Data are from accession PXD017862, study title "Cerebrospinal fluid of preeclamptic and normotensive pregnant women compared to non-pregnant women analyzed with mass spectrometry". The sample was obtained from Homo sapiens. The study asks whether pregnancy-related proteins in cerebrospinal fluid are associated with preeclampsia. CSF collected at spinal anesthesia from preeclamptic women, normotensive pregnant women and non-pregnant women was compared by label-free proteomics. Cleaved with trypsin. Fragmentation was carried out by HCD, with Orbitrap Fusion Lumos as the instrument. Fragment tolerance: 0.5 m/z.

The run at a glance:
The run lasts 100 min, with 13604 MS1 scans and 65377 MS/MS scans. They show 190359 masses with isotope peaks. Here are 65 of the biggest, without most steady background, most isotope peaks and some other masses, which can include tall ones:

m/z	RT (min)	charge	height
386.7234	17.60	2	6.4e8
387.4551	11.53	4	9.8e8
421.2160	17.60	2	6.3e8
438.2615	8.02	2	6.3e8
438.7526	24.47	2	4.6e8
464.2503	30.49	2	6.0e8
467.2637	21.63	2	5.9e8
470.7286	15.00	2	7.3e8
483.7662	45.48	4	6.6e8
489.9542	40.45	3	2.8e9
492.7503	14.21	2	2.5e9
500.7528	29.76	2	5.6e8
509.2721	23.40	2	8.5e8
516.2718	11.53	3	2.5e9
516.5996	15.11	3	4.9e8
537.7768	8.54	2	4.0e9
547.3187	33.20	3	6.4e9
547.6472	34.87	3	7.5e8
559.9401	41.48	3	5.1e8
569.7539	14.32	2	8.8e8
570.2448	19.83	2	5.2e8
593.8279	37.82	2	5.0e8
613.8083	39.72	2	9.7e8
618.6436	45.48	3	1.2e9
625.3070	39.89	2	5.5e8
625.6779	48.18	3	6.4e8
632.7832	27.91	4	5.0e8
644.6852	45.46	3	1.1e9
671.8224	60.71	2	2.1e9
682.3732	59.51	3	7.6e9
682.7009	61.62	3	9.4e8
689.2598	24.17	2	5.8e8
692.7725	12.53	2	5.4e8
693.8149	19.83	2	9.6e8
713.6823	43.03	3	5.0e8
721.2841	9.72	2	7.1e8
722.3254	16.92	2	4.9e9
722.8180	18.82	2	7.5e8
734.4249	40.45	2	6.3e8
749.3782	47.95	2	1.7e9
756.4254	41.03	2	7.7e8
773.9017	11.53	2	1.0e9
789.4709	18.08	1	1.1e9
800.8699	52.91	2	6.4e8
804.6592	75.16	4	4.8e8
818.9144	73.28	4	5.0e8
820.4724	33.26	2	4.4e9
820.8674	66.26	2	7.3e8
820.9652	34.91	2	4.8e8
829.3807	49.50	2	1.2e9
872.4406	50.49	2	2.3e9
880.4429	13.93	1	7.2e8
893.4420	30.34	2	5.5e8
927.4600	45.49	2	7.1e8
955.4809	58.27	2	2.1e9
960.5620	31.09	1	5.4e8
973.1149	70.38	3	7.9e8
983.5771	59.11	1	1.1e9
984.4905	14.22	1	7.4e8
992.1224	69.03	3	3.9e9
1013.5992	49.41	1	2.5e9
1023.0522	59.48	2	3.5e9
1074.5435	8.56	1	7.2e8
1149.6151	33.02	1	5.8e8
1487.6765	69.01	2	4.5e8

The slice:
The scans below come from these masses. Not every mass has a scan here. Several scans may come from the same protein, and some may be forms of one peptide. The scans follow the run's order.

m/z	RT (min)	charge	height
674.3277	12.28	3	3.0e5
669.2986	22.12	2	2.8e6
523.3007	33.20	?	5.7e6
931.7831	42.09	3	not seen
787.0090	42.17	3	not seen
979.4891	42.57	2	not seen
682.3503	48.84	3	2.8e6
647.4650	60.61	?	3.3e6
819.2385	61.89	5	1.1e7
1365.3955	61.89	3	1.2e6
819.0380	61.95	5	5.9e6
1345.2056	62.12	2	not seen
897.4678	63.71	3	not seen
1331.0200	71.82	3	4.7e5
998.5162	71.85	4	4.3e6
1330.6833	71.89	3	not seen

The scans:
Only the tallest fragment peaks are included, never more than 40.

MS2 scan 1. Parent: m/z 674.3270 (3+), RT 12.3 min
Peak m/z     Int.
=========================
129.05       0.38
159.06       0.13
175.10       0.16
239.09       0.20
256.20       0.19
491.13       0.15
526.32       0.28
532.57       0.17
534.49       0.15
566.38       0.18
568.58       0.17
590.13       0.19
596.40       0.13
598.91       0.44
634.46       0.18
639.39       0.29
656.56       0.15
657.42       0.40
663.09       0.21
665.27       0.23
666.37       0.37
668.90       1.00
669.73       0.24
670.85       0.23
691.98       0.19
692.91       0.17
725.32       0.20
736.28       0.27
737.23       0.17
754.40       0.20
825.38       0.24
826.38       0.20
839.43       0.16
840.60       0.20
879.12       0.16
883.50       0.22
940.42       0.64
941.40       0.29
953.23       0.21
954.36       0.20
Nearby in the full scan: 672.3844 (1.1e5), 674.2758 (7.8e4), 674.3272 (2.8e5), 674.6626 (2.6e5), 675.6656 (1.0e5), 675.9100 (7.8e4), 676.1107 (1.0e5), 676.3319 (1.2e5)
Marked peaks:
* 175.10 = y1
* 526.32 = y4
* 639.39 = y5
* 754.40 = y6
* 825.38 = y7
* 940.42 = y8
* 883.50 = y15^2
* 256.20 = b2
* 129.05 = b2^2
* 596.40 = b5
* 725.32 = b6
* 839.43 = b7
* 598.91 = b10^2
* 634.46 = b11^2
* 691.98 = b12^2
* 239.09 = b2-NH3
* 941.40 = y8 13C
Likeliest peptide: VRPNEENNKDADLYTSR
Probability: 99%
Alternatives: none in contention
From: Neurotrophic factor BDNF precursor form (BDNF, P23560)

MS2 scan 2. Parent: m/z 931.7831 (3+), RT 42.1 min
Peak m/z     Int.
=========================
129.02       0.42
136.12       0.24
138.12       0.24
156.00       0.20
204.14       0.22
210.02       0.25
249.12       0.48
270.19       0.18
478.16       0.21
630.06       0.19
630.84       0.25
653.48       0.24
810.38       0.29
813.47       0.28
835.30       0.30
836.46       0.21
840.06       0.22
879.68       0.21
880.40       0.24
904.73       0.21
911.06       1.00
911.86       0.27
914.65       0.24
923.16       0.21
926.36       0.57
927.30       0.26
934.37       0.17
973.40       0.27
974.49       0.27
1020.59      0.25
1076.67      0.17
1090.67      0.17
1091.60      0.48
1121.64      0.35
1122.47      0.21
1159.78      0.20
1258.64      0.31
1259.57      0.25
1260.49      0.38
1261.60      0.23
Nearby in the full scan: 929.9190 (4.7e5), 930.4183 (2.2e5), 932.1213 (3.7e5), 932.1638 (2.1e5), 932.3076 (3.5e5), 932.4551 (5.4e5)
Marked peaks:
* 156.00 = y1
* 270.19 = y2
* 835.30 = y7
* 1121.64 = y10
* 1258.64 = y11
* 630.06 = y11^2
* 840.06 = y22^3
* 923.16 = b16^2
* 880.40 = b23^3
* 138.12 = y1-H2O
* 249.12 = a2
* 478.16 = y4 or b4
* 1020.59 = y9 or y18^2
* 1122.47 = y10 13C
* 1259.57 = y11 13C
Likeliest peptide: YISNEFKVEVNVIHTANPMEHANH
Probability: 90%
Alternatives: none in contention
From: Calsyntenin-1 (CLSTN1, O94985)

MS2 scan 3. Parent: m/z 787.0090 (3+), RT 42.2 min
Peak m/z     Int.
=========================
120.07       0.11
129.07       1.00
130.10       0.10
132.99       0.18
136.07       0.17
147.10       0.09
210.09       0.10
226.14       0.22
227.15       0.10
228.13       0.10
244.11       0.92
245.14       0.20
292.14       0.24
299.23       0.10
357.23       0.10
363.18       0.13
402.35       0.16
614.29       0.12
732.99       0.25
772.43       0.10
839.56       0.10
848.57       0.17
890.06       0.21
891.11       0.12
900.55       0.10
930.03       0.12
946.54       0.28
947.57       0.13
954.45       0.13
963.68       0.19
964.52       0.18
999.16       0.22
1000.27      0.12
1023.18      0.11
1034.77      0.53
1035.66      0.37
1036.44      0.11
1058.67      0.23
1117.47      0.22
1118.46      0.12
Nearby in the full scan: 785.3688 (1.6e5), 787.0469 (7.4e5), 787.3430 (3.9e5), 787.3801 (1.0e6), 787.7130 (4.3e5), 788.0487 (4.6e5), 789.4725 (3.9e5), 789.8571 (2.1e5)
Marked peaks:
* 147.10 = y1
* 402.35 = y3
* 947.57 = y8
* 930.03 = y16^2
* 1023.18 = y18^2
* 1058.67 = y19^2
* 244.11 = b2
* 129.07 = y1-H2O
* 839.56 = y15-H2O^2
* 226.14 = b2-H2O
* 848.57 = y7 or y15^2
* 120.07 = imm. F
* 136.07 = imm. Y
Likeliest peptide: DQAGEYECSAENDVSFPDVRK
Probability: 90%
Alternatives: none in contention
From: Neuronal growth regulator 1 (NEGR1, Q7Z3B1)

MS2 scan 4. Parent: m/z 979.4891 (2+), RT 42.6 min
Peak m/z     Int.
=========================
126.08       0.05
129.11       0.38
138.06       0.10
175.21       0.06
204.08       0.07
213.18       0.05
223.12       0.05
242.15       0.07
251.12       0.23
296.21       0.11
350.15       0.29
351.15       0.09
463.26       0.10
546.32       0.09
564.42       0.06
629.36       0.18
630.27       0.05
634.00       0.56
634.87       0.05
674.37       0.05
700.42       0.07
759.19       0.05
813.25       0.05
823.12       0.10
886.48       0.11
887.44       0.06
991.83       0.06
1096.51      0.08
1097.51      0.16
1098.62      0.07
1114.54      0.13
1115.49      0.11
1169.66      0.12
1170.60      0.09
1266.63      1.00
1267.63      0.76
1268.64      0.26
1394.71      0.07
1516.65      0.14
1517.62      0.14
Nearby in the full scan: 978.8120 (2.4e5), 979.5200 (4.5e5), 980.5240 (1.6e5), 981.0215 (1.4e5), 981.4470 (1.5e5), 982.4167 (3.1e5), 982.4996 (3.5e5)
Marked peaks:
* 175.21 = y1
* 1114.54 = y9
* 1516.65 = y13
* 759.19 = y13^2
* 823.12 = y14^2
* 629.36 = y5-NH3
* 1096.51 = y9-H2O
* 1097.51 = y9-NH3
* 296.21 = b3-H2O
* 630.27 = y5-NH3 13C
* 1098.62 = y9-NH3 13C
* 1115.49 = y9 13C
* 1517.62 = y13 13C
Likeliest peptide: ISIKPTCTPGWQGWNNR
Probability: 90%
Alternatives: none in contention
From: Calsyntenin-1 (CLSTN1, O94985)

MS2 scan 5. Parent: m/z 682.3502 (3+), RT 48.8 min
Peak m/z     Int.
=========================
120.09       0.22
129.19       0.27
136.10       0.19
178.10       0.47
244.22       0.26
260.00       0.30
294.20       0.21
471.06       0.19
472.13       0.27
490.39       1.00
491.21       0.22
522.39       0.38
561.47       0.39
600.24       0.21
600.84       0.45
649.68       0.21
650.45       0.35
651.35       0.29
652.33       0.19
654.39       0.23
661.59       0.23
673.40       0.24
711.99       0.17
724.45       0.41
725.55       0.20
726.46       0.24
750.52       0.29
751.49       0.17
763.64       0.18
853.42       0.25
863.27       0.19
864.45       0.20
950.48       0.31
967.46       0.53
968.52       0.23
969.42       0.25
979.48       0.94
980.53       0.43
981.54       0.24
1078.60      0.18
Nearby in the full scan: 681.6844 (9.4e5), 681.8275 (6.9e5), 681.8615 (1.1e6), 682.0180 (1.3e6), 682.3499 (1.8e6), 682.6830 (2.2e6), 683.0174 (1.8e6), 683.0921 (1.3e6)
Marked peaks:
* 294.20 = y2
* 490.39 = y4
* 561.47 = y5
* 724.45 = y6
* 853.42 = y7
* 967.46 = y8
* 522.39 = b5
* 750.52 = b7
* 864.45 = b8
* 979.48 = b9
* 1078.60 = b10
* 661.59 = b12^2
* 129.19 = y1-H2O
* 244.22 = a3
* 120.09 = imm. F
* 136.10 = imm. Y
* 491.21 = y4 13C
* 725.55 = y6 13C
* 751.49 = b7 13C
* 968.52 = y8 13C
* 980.53 = b9 13C
Likeliest peptide: ATVHIQ[Deamidated]VNDVNEYAPVFK
Probability: 80%
Alternatives: ATVHIQVN[Deamidated]DVNEYAPVFK (15%)
From: Calsyntenin-1 (CLSTN1, O94985)

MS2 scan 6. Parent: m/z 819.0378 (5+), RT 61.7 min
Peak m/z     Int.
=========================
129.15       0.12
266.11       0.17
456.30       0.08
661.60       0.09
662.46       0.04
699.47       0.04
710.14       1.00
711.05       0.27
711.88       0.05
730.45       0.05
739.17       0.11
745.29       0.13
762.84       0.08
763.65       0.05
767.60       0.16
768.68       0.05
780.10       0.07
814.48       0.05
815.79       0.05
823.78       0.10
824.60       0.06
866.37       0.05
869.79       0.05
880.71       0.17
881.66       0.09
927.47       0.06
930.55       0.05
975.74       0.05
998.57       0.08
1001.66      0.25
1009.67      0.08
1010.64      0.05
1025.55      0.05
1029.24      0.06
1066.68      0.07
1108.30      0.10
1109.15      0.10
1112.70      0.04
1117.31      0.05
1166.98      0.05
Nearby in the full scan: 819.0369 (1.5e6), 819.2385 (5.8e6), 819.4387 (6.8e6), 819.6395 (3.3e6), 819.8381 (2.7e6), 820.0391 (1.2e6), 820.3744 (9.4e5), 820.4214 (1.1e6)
Marked peaks:
* 456.30 = y4
* 699.47 = y6
* 814.48 = y7
* 927.47 = y8
* 998.57 = y9
* 661.60 = y12^2
* 710.14 = y13^2
* 767.60 = y14^2
* 880.71 = y16^2
* 266.11 = b2
* 780.10 = b13^2
* 1009.67 = b17^2
* 1066.68 = b18^2
* 1117.31 = b19^2
* 745.29 = b19^3
* 1108.30 = b19-H2O^2
* 739.17 = b19-H2O^3
Likeliest peptide: HKPWLEPTYHGIVTENDNTVLLDPPLIALDKDAPLR
Probability: 99%
Alternatives: none in contention
From: Calsyntenin-1 (CLSTN1, O94985)

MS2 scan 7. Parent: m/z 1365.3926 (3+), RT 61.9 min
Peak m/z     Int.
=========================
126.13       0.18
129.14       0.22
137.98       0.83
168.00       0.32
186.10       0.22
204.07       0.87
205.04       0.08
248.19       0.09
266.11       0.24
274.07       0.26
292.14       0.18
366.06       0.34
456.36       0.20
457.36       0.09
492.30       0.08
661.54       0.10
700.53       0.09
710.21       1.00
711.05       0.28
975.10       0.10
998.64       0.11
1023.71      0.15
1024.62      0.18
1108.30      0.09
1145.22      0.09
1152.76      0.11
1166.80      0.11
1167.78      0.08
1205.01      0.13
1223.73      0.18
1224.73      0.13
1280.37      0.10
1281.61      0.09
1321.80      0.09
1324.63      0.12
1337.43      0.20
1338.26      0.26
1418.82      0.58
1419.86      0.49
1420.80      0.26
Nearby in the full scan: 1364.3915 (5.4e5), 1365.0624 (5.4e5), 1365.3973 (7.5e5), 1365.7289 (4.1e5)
Marked peaks:
* 456.36 = y4
* 998.64 = y9
* 1321.80 = y12
* 661.54 = y12^2
* 1418.82 = y13
* 710.21 = y13^2
* 266.11 = b2
* 1166.80 = b20^2
* 1337.43 = b23^2
* 248.19 = b2-H2O
* 1108.30 = b19-H2O^2
* 1419.86 = y13 13C
Likeliest peptide: HKPWLEPTYHGIVTENDNTVLLDPPLIALDKDAPLR selected as M+3
Probability: 20%
Alternatives: HKPWLEPTYHGIVTEN[Deamidated]DNTVLLDPPLIALDKDAPLR selected as M+2 (20%); HKPWLEPTYHGIVTENDN[Deamidated]TVLLDPPLIALDKDAPLR selected as M+2 (20%)
From: Calsyntenin-1 (CLSTN1, O94985), if the peptide is right

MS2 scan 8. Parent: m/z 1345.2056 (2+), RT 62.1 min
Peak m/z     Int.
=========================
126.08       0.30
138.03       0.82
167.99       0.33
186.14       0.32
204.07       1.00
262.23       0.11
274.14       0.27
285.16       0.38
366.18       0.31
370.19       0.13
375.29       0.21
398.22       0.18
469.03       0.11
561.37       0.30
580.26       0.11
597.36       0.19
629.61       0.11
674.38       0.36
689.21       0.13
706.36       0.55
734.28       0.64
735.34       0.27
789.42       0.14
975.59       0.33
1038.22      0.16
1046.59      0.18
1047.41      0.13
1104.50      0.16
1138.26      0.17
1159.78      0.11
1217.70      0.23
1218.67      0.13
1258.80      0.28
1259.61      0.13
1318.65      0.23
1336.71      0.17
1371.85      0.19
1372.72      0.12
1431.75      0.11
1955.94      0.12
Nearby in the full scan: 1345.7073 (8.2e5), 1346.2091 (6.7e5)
Marked peaks:
* 262.23 = y2
* 375.29 = y3
* 561.37 = y5
* 674.38 = y6
* 789.42 = y7
* 975.59 = y9
* 1104.50 = y10
* 1217.70 = y11
* 1318.65 = y12
* 1431.75 = y13
* 1955.94 = y18
* 285.16 = b3
* 398.22 = b4
* 597.36 = b6
* 734.28 = b7
* 1046.59 = b10
* 1159.78 = b11
* 1258.80 = b12
* 1371.85 = b13
* 1038.22 = y19-H2O^2
* 580.26 = b6-NH3
* 370.19 = a4
* 706.36 = a7
* 735.34 = b7 13C
* 1047.41 = b10 13C
* 1218.67 = y11 13C
* 1259.61 = b12 13C
* 1372.72 = b13 13C
Likeliest peptide: GVQIQAHPSQLVLTLEGEDLGELDK
Probability: 99%
Alternatives: none in contention
From: Calsyntenin-1 (CLSTN1, O94985)

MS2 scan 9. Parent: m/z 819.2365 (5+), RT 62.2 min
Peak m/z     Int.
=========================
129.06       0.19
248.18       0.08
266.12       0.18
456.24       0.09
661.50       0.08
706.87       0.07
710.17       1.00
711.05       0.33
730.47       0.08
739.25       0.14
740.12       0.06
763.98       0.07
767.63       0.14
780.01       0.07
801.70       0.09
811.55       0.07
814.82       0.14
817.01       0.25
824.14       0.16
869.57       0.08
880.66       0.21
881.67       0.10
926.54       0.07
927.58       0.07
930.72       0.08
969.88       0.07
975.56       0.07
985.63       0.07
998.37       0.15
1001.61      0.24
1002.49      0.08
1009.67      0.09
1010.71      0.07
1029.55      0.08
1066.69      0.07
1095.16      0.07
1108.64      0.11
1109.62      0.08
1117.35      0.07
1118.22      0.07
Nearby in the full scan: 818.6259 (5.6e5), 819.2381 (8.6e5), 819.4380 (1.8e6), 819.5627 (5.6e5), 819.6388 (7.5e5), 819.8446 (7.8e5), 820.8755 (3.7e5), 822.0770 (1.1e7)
Marked peaks:
* 456.24 = y4
* 998.37 = y9
* 661.50 = y12^2
* 710.17 = y13^2
* 767.63 = y14^2
* 824.14 = y15^2
* 880.66 = y16^2
* 811.55 = y22^3
* 266.12 = b2
* 780.01 = b13^2
* 1009.67 = b17^2
* 1066.69 = b18^2
* 1117.35 = b19^2
* 248.18 = b2-H2O
Likeliest peptide: HKPWLEPTYHGIVTENDNTVLLDPPLIALDKDAPLR selected as M+1
Probability: 40%
Alternatives: HKPWLEPTYHGIVTEN[Deamidated]DNTVLLDPPLIALDKDAPLR (30%); HKPWLEPTYHGIVTENDN[Deamidated]TVLLDPPLIALDKDAPLR (15%)
From: Calsyntenin-1 (CLSTN1, O94985)

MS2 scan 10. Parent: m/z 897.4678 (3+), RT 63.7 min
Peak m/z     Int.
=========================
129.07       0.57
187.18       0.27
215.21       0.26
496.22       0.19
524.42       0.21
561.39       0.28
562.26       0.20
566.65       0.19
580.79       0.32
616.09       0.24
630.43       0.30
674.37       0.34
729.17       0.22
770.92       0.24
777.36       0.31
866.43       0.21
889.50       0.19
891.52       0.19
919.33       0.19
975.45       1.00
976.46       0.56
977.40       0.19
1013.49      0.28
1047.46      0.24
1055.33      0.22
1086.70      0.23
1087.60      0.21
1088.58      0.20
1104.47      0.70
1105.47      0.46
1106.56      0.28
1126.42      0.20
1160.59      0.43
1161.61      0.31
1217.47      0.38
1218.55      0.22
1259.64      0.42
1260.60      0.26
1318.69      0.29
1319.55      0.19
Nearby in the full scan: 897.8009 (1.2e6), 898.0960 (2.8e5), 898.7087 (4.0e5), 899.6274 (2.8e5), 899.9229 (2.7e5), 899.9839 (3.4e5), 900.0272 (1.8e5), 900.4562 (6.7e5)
Marked peaks:
* 561.39 = y5
* 674.37 = y6
* 975.45 = y9
* 1104.47 = y10
* 1217.47 = y11
* 1318.69 = y12
* 919.33 = b9
* 1047.46 = b10
* 524.42 = b10^2
* 1160.59 = b11
* 580.79 = b11^2
* 1259.64 = b12
* 630.43 = b12^2
* 129.07 = a2 or y1-H2O
* 976.46 = y9 13C
* 1105.47 = y10 13C
* 1161.61 = b11 13C
* 1218.55 = y11 13C
* 1260.60 = b12 13C
* 1319.55 = y12 13C
Likeliest peptide: GVQ[Deamidated]IQAHPSQLVLTLEGEDLGELDK
Probability: 35%
Alternatives: GVQIQ[Deamidated]AHPSQLVLTLEGEDLGELDK (35%); GVQIQAHPSQ[Deamidated]LVLTLEGEDLGELDK (15%)
From: Calsyntenin-1 (CLSTN1, O94985)

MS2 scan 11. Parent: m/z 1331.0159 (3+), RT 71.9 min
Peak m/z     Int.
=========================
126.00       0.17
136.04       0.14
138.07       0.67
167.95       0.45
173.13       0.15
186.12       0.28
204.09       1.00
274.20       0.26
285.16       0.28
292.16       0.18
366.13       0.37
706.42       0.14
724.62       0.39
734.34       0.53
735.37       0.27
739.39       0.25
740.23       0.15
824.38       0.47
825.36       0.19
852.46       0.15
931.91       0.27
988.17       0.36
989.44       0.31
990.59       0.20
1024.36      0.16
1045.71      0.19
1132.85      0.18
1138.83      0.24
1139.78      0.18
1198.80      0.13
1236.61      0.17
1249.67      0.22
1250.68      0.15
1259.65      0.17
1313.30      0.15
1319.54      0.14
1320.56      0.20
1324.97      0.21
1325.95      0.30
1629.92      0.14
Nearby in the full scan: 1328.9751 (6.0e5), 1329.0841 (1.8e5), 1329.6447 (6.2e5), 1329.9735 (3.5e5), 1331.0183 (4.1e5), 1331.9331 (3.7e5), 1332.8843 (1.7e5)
Marked peaks:
* 739.39 = y6
* 852.46 = y7
* 989.44 = y8
* 1319.54 = y11
* 724.62 = y12^2
* 931.91 = y16^2
* 988.17 = y17^2
* 1045.71 = y18^2
* 1138.83 = y20^2
* 1259.65 = y22^2
* 285.16 = b3
* 734.34 = b7
* 706.42 = a7
* 1324.97 = prec-H2O^3
* 136.04 = imm. Y
* 735.37 = b7 13C
* 740.23 = y6 13C
* 990.59 = y8 13C
Likeliest peptide: GVQIQAHPSQLVLTLEGEDLGELDKAMQHISYLNSR selected as M+1
Probability: 40%
Alternatives: GVQIQAHPSQLVLTLEGEDLGELDKAMQ[Deamidated]HISYLNSR (15%); GVQIQAHPSQ[Deamidated]LVLTLEGEDLGELDKAMQHISYLNSR (15%); GVQIQ[Deamidated]AHPSQLVLTLEGEDLGELDKAMQHISYLNSR (10%)
From: Calsyntenin-1 (CLSTN1, O94985)

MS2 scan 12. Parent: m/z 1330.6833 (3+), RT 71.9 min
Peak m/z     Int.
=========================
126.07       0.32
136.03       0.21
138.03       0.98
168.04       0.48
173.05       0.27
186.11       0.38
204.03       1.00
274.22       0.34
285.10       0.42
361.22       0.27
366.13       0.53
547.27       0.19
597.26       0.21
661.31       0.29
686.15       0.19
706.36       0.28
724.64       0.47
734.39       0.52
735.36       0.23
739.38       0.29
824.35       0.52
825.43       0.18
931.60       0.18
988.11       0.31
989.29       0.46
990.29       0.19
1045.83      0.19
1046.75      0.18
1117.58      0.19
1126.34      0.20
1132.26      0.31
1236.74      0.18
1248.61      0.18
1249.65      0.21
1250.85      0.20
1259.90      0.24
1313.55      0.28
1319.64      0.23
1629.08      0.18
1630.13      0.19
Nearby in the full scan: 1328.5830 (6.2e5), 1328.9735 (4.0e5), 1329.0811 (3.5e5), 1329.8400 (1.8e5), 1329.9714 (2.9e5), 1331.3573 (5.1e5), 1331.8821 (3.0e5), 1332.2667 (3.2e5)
Relative to scan 8, the neutral mass is about 1300.63 Da heavier. The peaks in common include scan 8's b3, b6 and b7.
Marked peaks:
* 739.38 = y6
* 1117.58 = y9
* 1248.61 = y10
* 1319.64 = y11
* 724.64 = y12^2
* 931.60 = y16^2
* 988.11 = y17^2
* 1045.83 = y18^2
* 1259.90 = y22^2
* 1629.08 = y29^2
* 1132.26 = y30^3
* 285.10 = b3
* 597.26 = b6
* 734.39 = b7
* 706.36 = a7
* 136.03 = imm. Y
* 735.36 = b7 13C
Likeliest peptide: GVQIQAHPSQLVLTLEGEDLGELDKAMQHISYLNSR
Probability: 90%
Alternatives: none in contention
From: Calsyntenin-1 (CLSTN1, O94985)

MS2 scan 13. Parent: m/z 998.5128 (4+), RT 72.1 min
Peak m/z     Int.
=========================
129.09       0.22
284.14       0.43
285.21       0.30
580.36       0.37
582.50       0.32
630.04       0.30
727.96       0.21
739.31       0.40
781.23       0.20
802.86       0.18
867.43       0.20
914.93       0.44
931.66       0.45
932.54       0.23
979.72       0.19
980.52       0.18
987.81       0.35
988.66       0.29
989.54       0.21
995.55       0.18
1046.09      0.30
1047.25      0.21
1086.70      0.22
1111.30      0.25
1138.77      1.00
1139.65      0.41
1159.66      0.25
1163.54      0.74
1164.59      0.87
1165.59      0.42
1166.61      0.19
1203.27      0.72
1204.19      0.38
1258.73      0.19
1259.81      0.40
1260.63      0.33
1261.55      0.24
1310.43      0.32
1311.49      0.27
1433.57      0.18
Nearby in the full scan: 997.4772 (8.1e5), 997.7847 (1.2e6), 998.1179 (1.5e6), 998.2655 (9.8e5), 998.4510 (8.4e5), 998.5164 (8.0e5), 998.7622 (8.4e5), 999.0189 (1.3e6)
Marked peaks:
* 739.31 = y6
* 931.66 = y16^2
* 1138.77 = y20^2
* 1203.27 = y21^2
* 1259.81 = y22^2
* 1310.43 = y23^2
* 1159.66 = b11
* 1258.73 = b12
* 630.04 = b12^2
* 914.93 = b26^3
* 727.96 = b14-H2O^2
* 129.09 = a2
* 580.36 = b11^2 or b6-NH3
Likeliest peptide: GVQIQAHPSQLVLTLEGEDLGELDKAMQHISYLNSR selected as M+1
Probability: 65%
Alternatives: GVQIQAHPSQLVLTLEGEDLGELDKAMQ[Deamidated]HISYLNSR (15%)
From: Calsyntenin-1 (CLSTN1, O94985), if the peptide is right

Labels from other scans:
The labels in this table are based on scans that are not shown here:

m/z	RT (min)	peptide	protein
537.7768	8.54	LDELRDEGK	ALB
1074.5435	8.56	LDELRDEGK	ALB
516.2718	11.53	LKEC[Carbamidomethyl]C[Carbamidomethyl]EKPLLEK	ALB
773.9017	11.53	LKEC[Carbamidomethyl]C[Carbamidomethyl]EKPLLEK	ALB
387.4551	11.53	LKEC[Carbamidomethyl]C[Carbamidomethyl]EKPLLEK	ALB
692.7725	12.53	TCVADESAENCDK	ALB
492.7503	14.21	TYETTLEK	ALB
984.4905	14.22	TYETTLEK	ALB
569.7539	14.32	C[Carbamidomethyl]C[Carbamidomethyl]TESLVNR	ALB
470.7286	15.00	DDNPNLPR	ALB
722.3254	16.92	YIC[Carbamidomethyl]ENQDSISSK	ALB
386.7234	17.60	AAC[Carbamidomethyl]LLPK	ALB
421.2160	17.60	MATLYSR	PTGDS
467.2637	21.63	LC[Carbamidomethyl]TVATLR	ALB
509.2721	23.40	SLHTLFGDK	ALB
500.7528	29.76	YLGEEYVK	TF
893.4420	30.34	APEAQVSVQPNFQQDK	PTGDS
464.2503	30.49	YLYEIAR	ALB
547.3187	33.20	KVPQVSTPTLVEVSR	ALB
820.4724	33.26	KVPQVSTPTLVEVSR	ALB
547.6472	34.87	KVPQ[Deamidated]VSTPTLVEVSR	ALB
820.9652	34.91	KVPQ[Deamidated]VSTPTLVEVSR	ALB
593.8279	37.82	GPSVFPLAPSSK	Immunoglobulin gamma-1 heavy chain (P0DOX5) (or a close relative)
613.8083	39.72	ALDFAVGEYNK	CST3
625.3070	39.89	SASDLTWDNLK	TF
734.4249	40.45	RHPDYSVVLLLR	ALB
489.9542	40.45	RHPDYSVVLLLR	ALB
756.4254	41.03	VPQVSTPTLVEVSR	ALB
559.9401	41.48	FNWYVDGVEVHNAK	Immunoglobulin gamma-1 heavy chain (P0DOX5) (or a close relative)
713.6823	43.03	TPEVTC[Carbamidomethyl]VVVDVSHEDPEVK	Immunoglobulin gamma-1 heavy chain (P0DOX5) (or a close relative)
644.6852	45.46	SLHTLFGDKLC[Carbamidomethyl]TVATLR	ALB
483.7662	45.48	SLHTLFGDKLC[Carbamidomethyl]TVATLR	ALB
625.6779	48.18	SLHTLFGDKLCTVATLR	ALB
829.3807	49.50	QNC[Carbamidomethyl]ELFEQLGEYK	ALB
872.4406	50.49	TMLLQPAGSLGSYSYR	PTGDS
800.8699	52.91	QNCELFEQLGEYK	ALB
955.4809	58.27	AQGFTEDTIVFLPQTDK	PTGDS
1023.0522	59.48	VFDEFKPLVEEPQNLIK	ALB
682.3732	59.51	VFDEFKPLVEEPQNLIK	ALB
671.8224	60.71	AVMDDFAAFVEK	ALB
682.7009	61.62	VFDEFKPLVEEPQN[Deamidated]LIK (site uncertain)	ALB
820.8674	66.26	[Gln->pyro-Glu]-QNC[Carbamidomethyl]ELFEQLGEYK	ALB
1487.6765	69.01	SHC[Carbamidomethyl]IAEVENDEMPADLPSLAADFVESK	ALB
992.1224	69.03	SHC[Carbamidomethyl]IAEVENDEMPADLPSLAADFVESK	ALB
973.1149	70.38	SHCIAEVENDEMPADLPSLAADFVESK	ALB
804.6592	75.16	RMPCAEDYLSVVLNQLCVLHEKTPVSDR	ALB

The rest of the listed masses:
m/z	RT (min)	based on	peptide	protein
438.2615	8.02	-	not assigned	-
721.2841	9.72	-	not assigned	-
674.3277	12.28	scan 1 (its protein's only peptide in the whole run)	VRPNEENNKDADLYTSR	BDNF (rests on one peptide)
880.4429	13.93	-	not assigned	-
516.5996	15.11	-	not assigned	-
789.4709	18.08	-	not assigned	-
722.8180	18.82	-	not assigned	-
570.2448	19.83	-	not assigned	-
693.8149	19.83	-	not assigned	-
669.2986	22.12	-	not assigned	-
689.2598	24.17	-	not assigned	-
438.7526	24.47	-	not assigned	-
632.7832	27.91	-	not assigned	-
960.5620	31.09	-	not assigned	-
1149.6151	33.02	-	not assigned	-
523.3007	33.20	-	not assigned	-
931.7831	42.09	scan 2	YISNEFKVEVNVIHTANPMEHANH	CLSTN1
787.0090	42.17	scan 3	DQAGEYECSAENDVSFPDVRK	NEGR1
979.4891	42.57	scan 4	ISIKPTCTPGWQGWNNR	CLSTN1
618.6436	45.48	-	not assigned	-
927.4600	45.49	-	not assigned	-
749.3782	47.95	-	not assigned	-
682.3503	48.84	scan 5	ATVHIQ[Deamidated]VNDVNEYAPVFK (site uncertain)	CLSTN1
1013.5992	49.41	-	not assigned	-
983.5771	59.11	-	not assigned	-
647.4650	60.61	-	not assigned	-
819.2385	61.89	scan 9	HKPWLEPTYHGIVTENDNTVLLDPPLIALDKDAPLR selected as M+1 (modification uncertain)	CLSTN1
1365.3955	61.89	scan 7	HKPWLEPTYHGIVTENDNTVLLDPPLIALDKDAPLR selected as M+3 (only a guess)	CLSTN1, if the peptide is right
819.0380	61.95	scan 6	HKPWLEPTYHGIVTENDNTVLLDPPLIALDKDAPLR	CLSTN1
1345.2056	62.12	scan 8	GVQIQAHPSQLVLTLEGEDLGELDK	CLSTN1
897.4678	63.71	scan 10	GVQ[Deamidated]IQAHPSQLVLTLEGEDLGELDK (site uncertain)	CLSTN1
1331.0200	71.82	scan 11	GVQIQAHPSQLVLTLEGEDLGELDKAMQHISYLNSR selected as M+1 (modification uncertain)	CLSTN1
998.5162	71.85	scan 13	GVQIQAHPSQLVLTLEGEDLGELDKAMQHISYLNSR selected as M+1 (uncertain)	CLSTN1, if the peptide is right
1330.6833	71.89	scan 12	GVQIQAHPSQLVLTLEGEDLGELDKAMQHISYLNSR	CLSTN1
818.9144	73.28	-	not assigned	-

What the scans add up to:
- Scans 2, 4, 5, 6, 8, 9, 10, 11 and 12: 6 peptides of Calsyntenin-1 (CLSTN1, O94985). These scans cover residues 34-69, 148-165, 255-271, 576-611 and 801-824 of its 981 residues. Scans 7 and 13 may belong here too.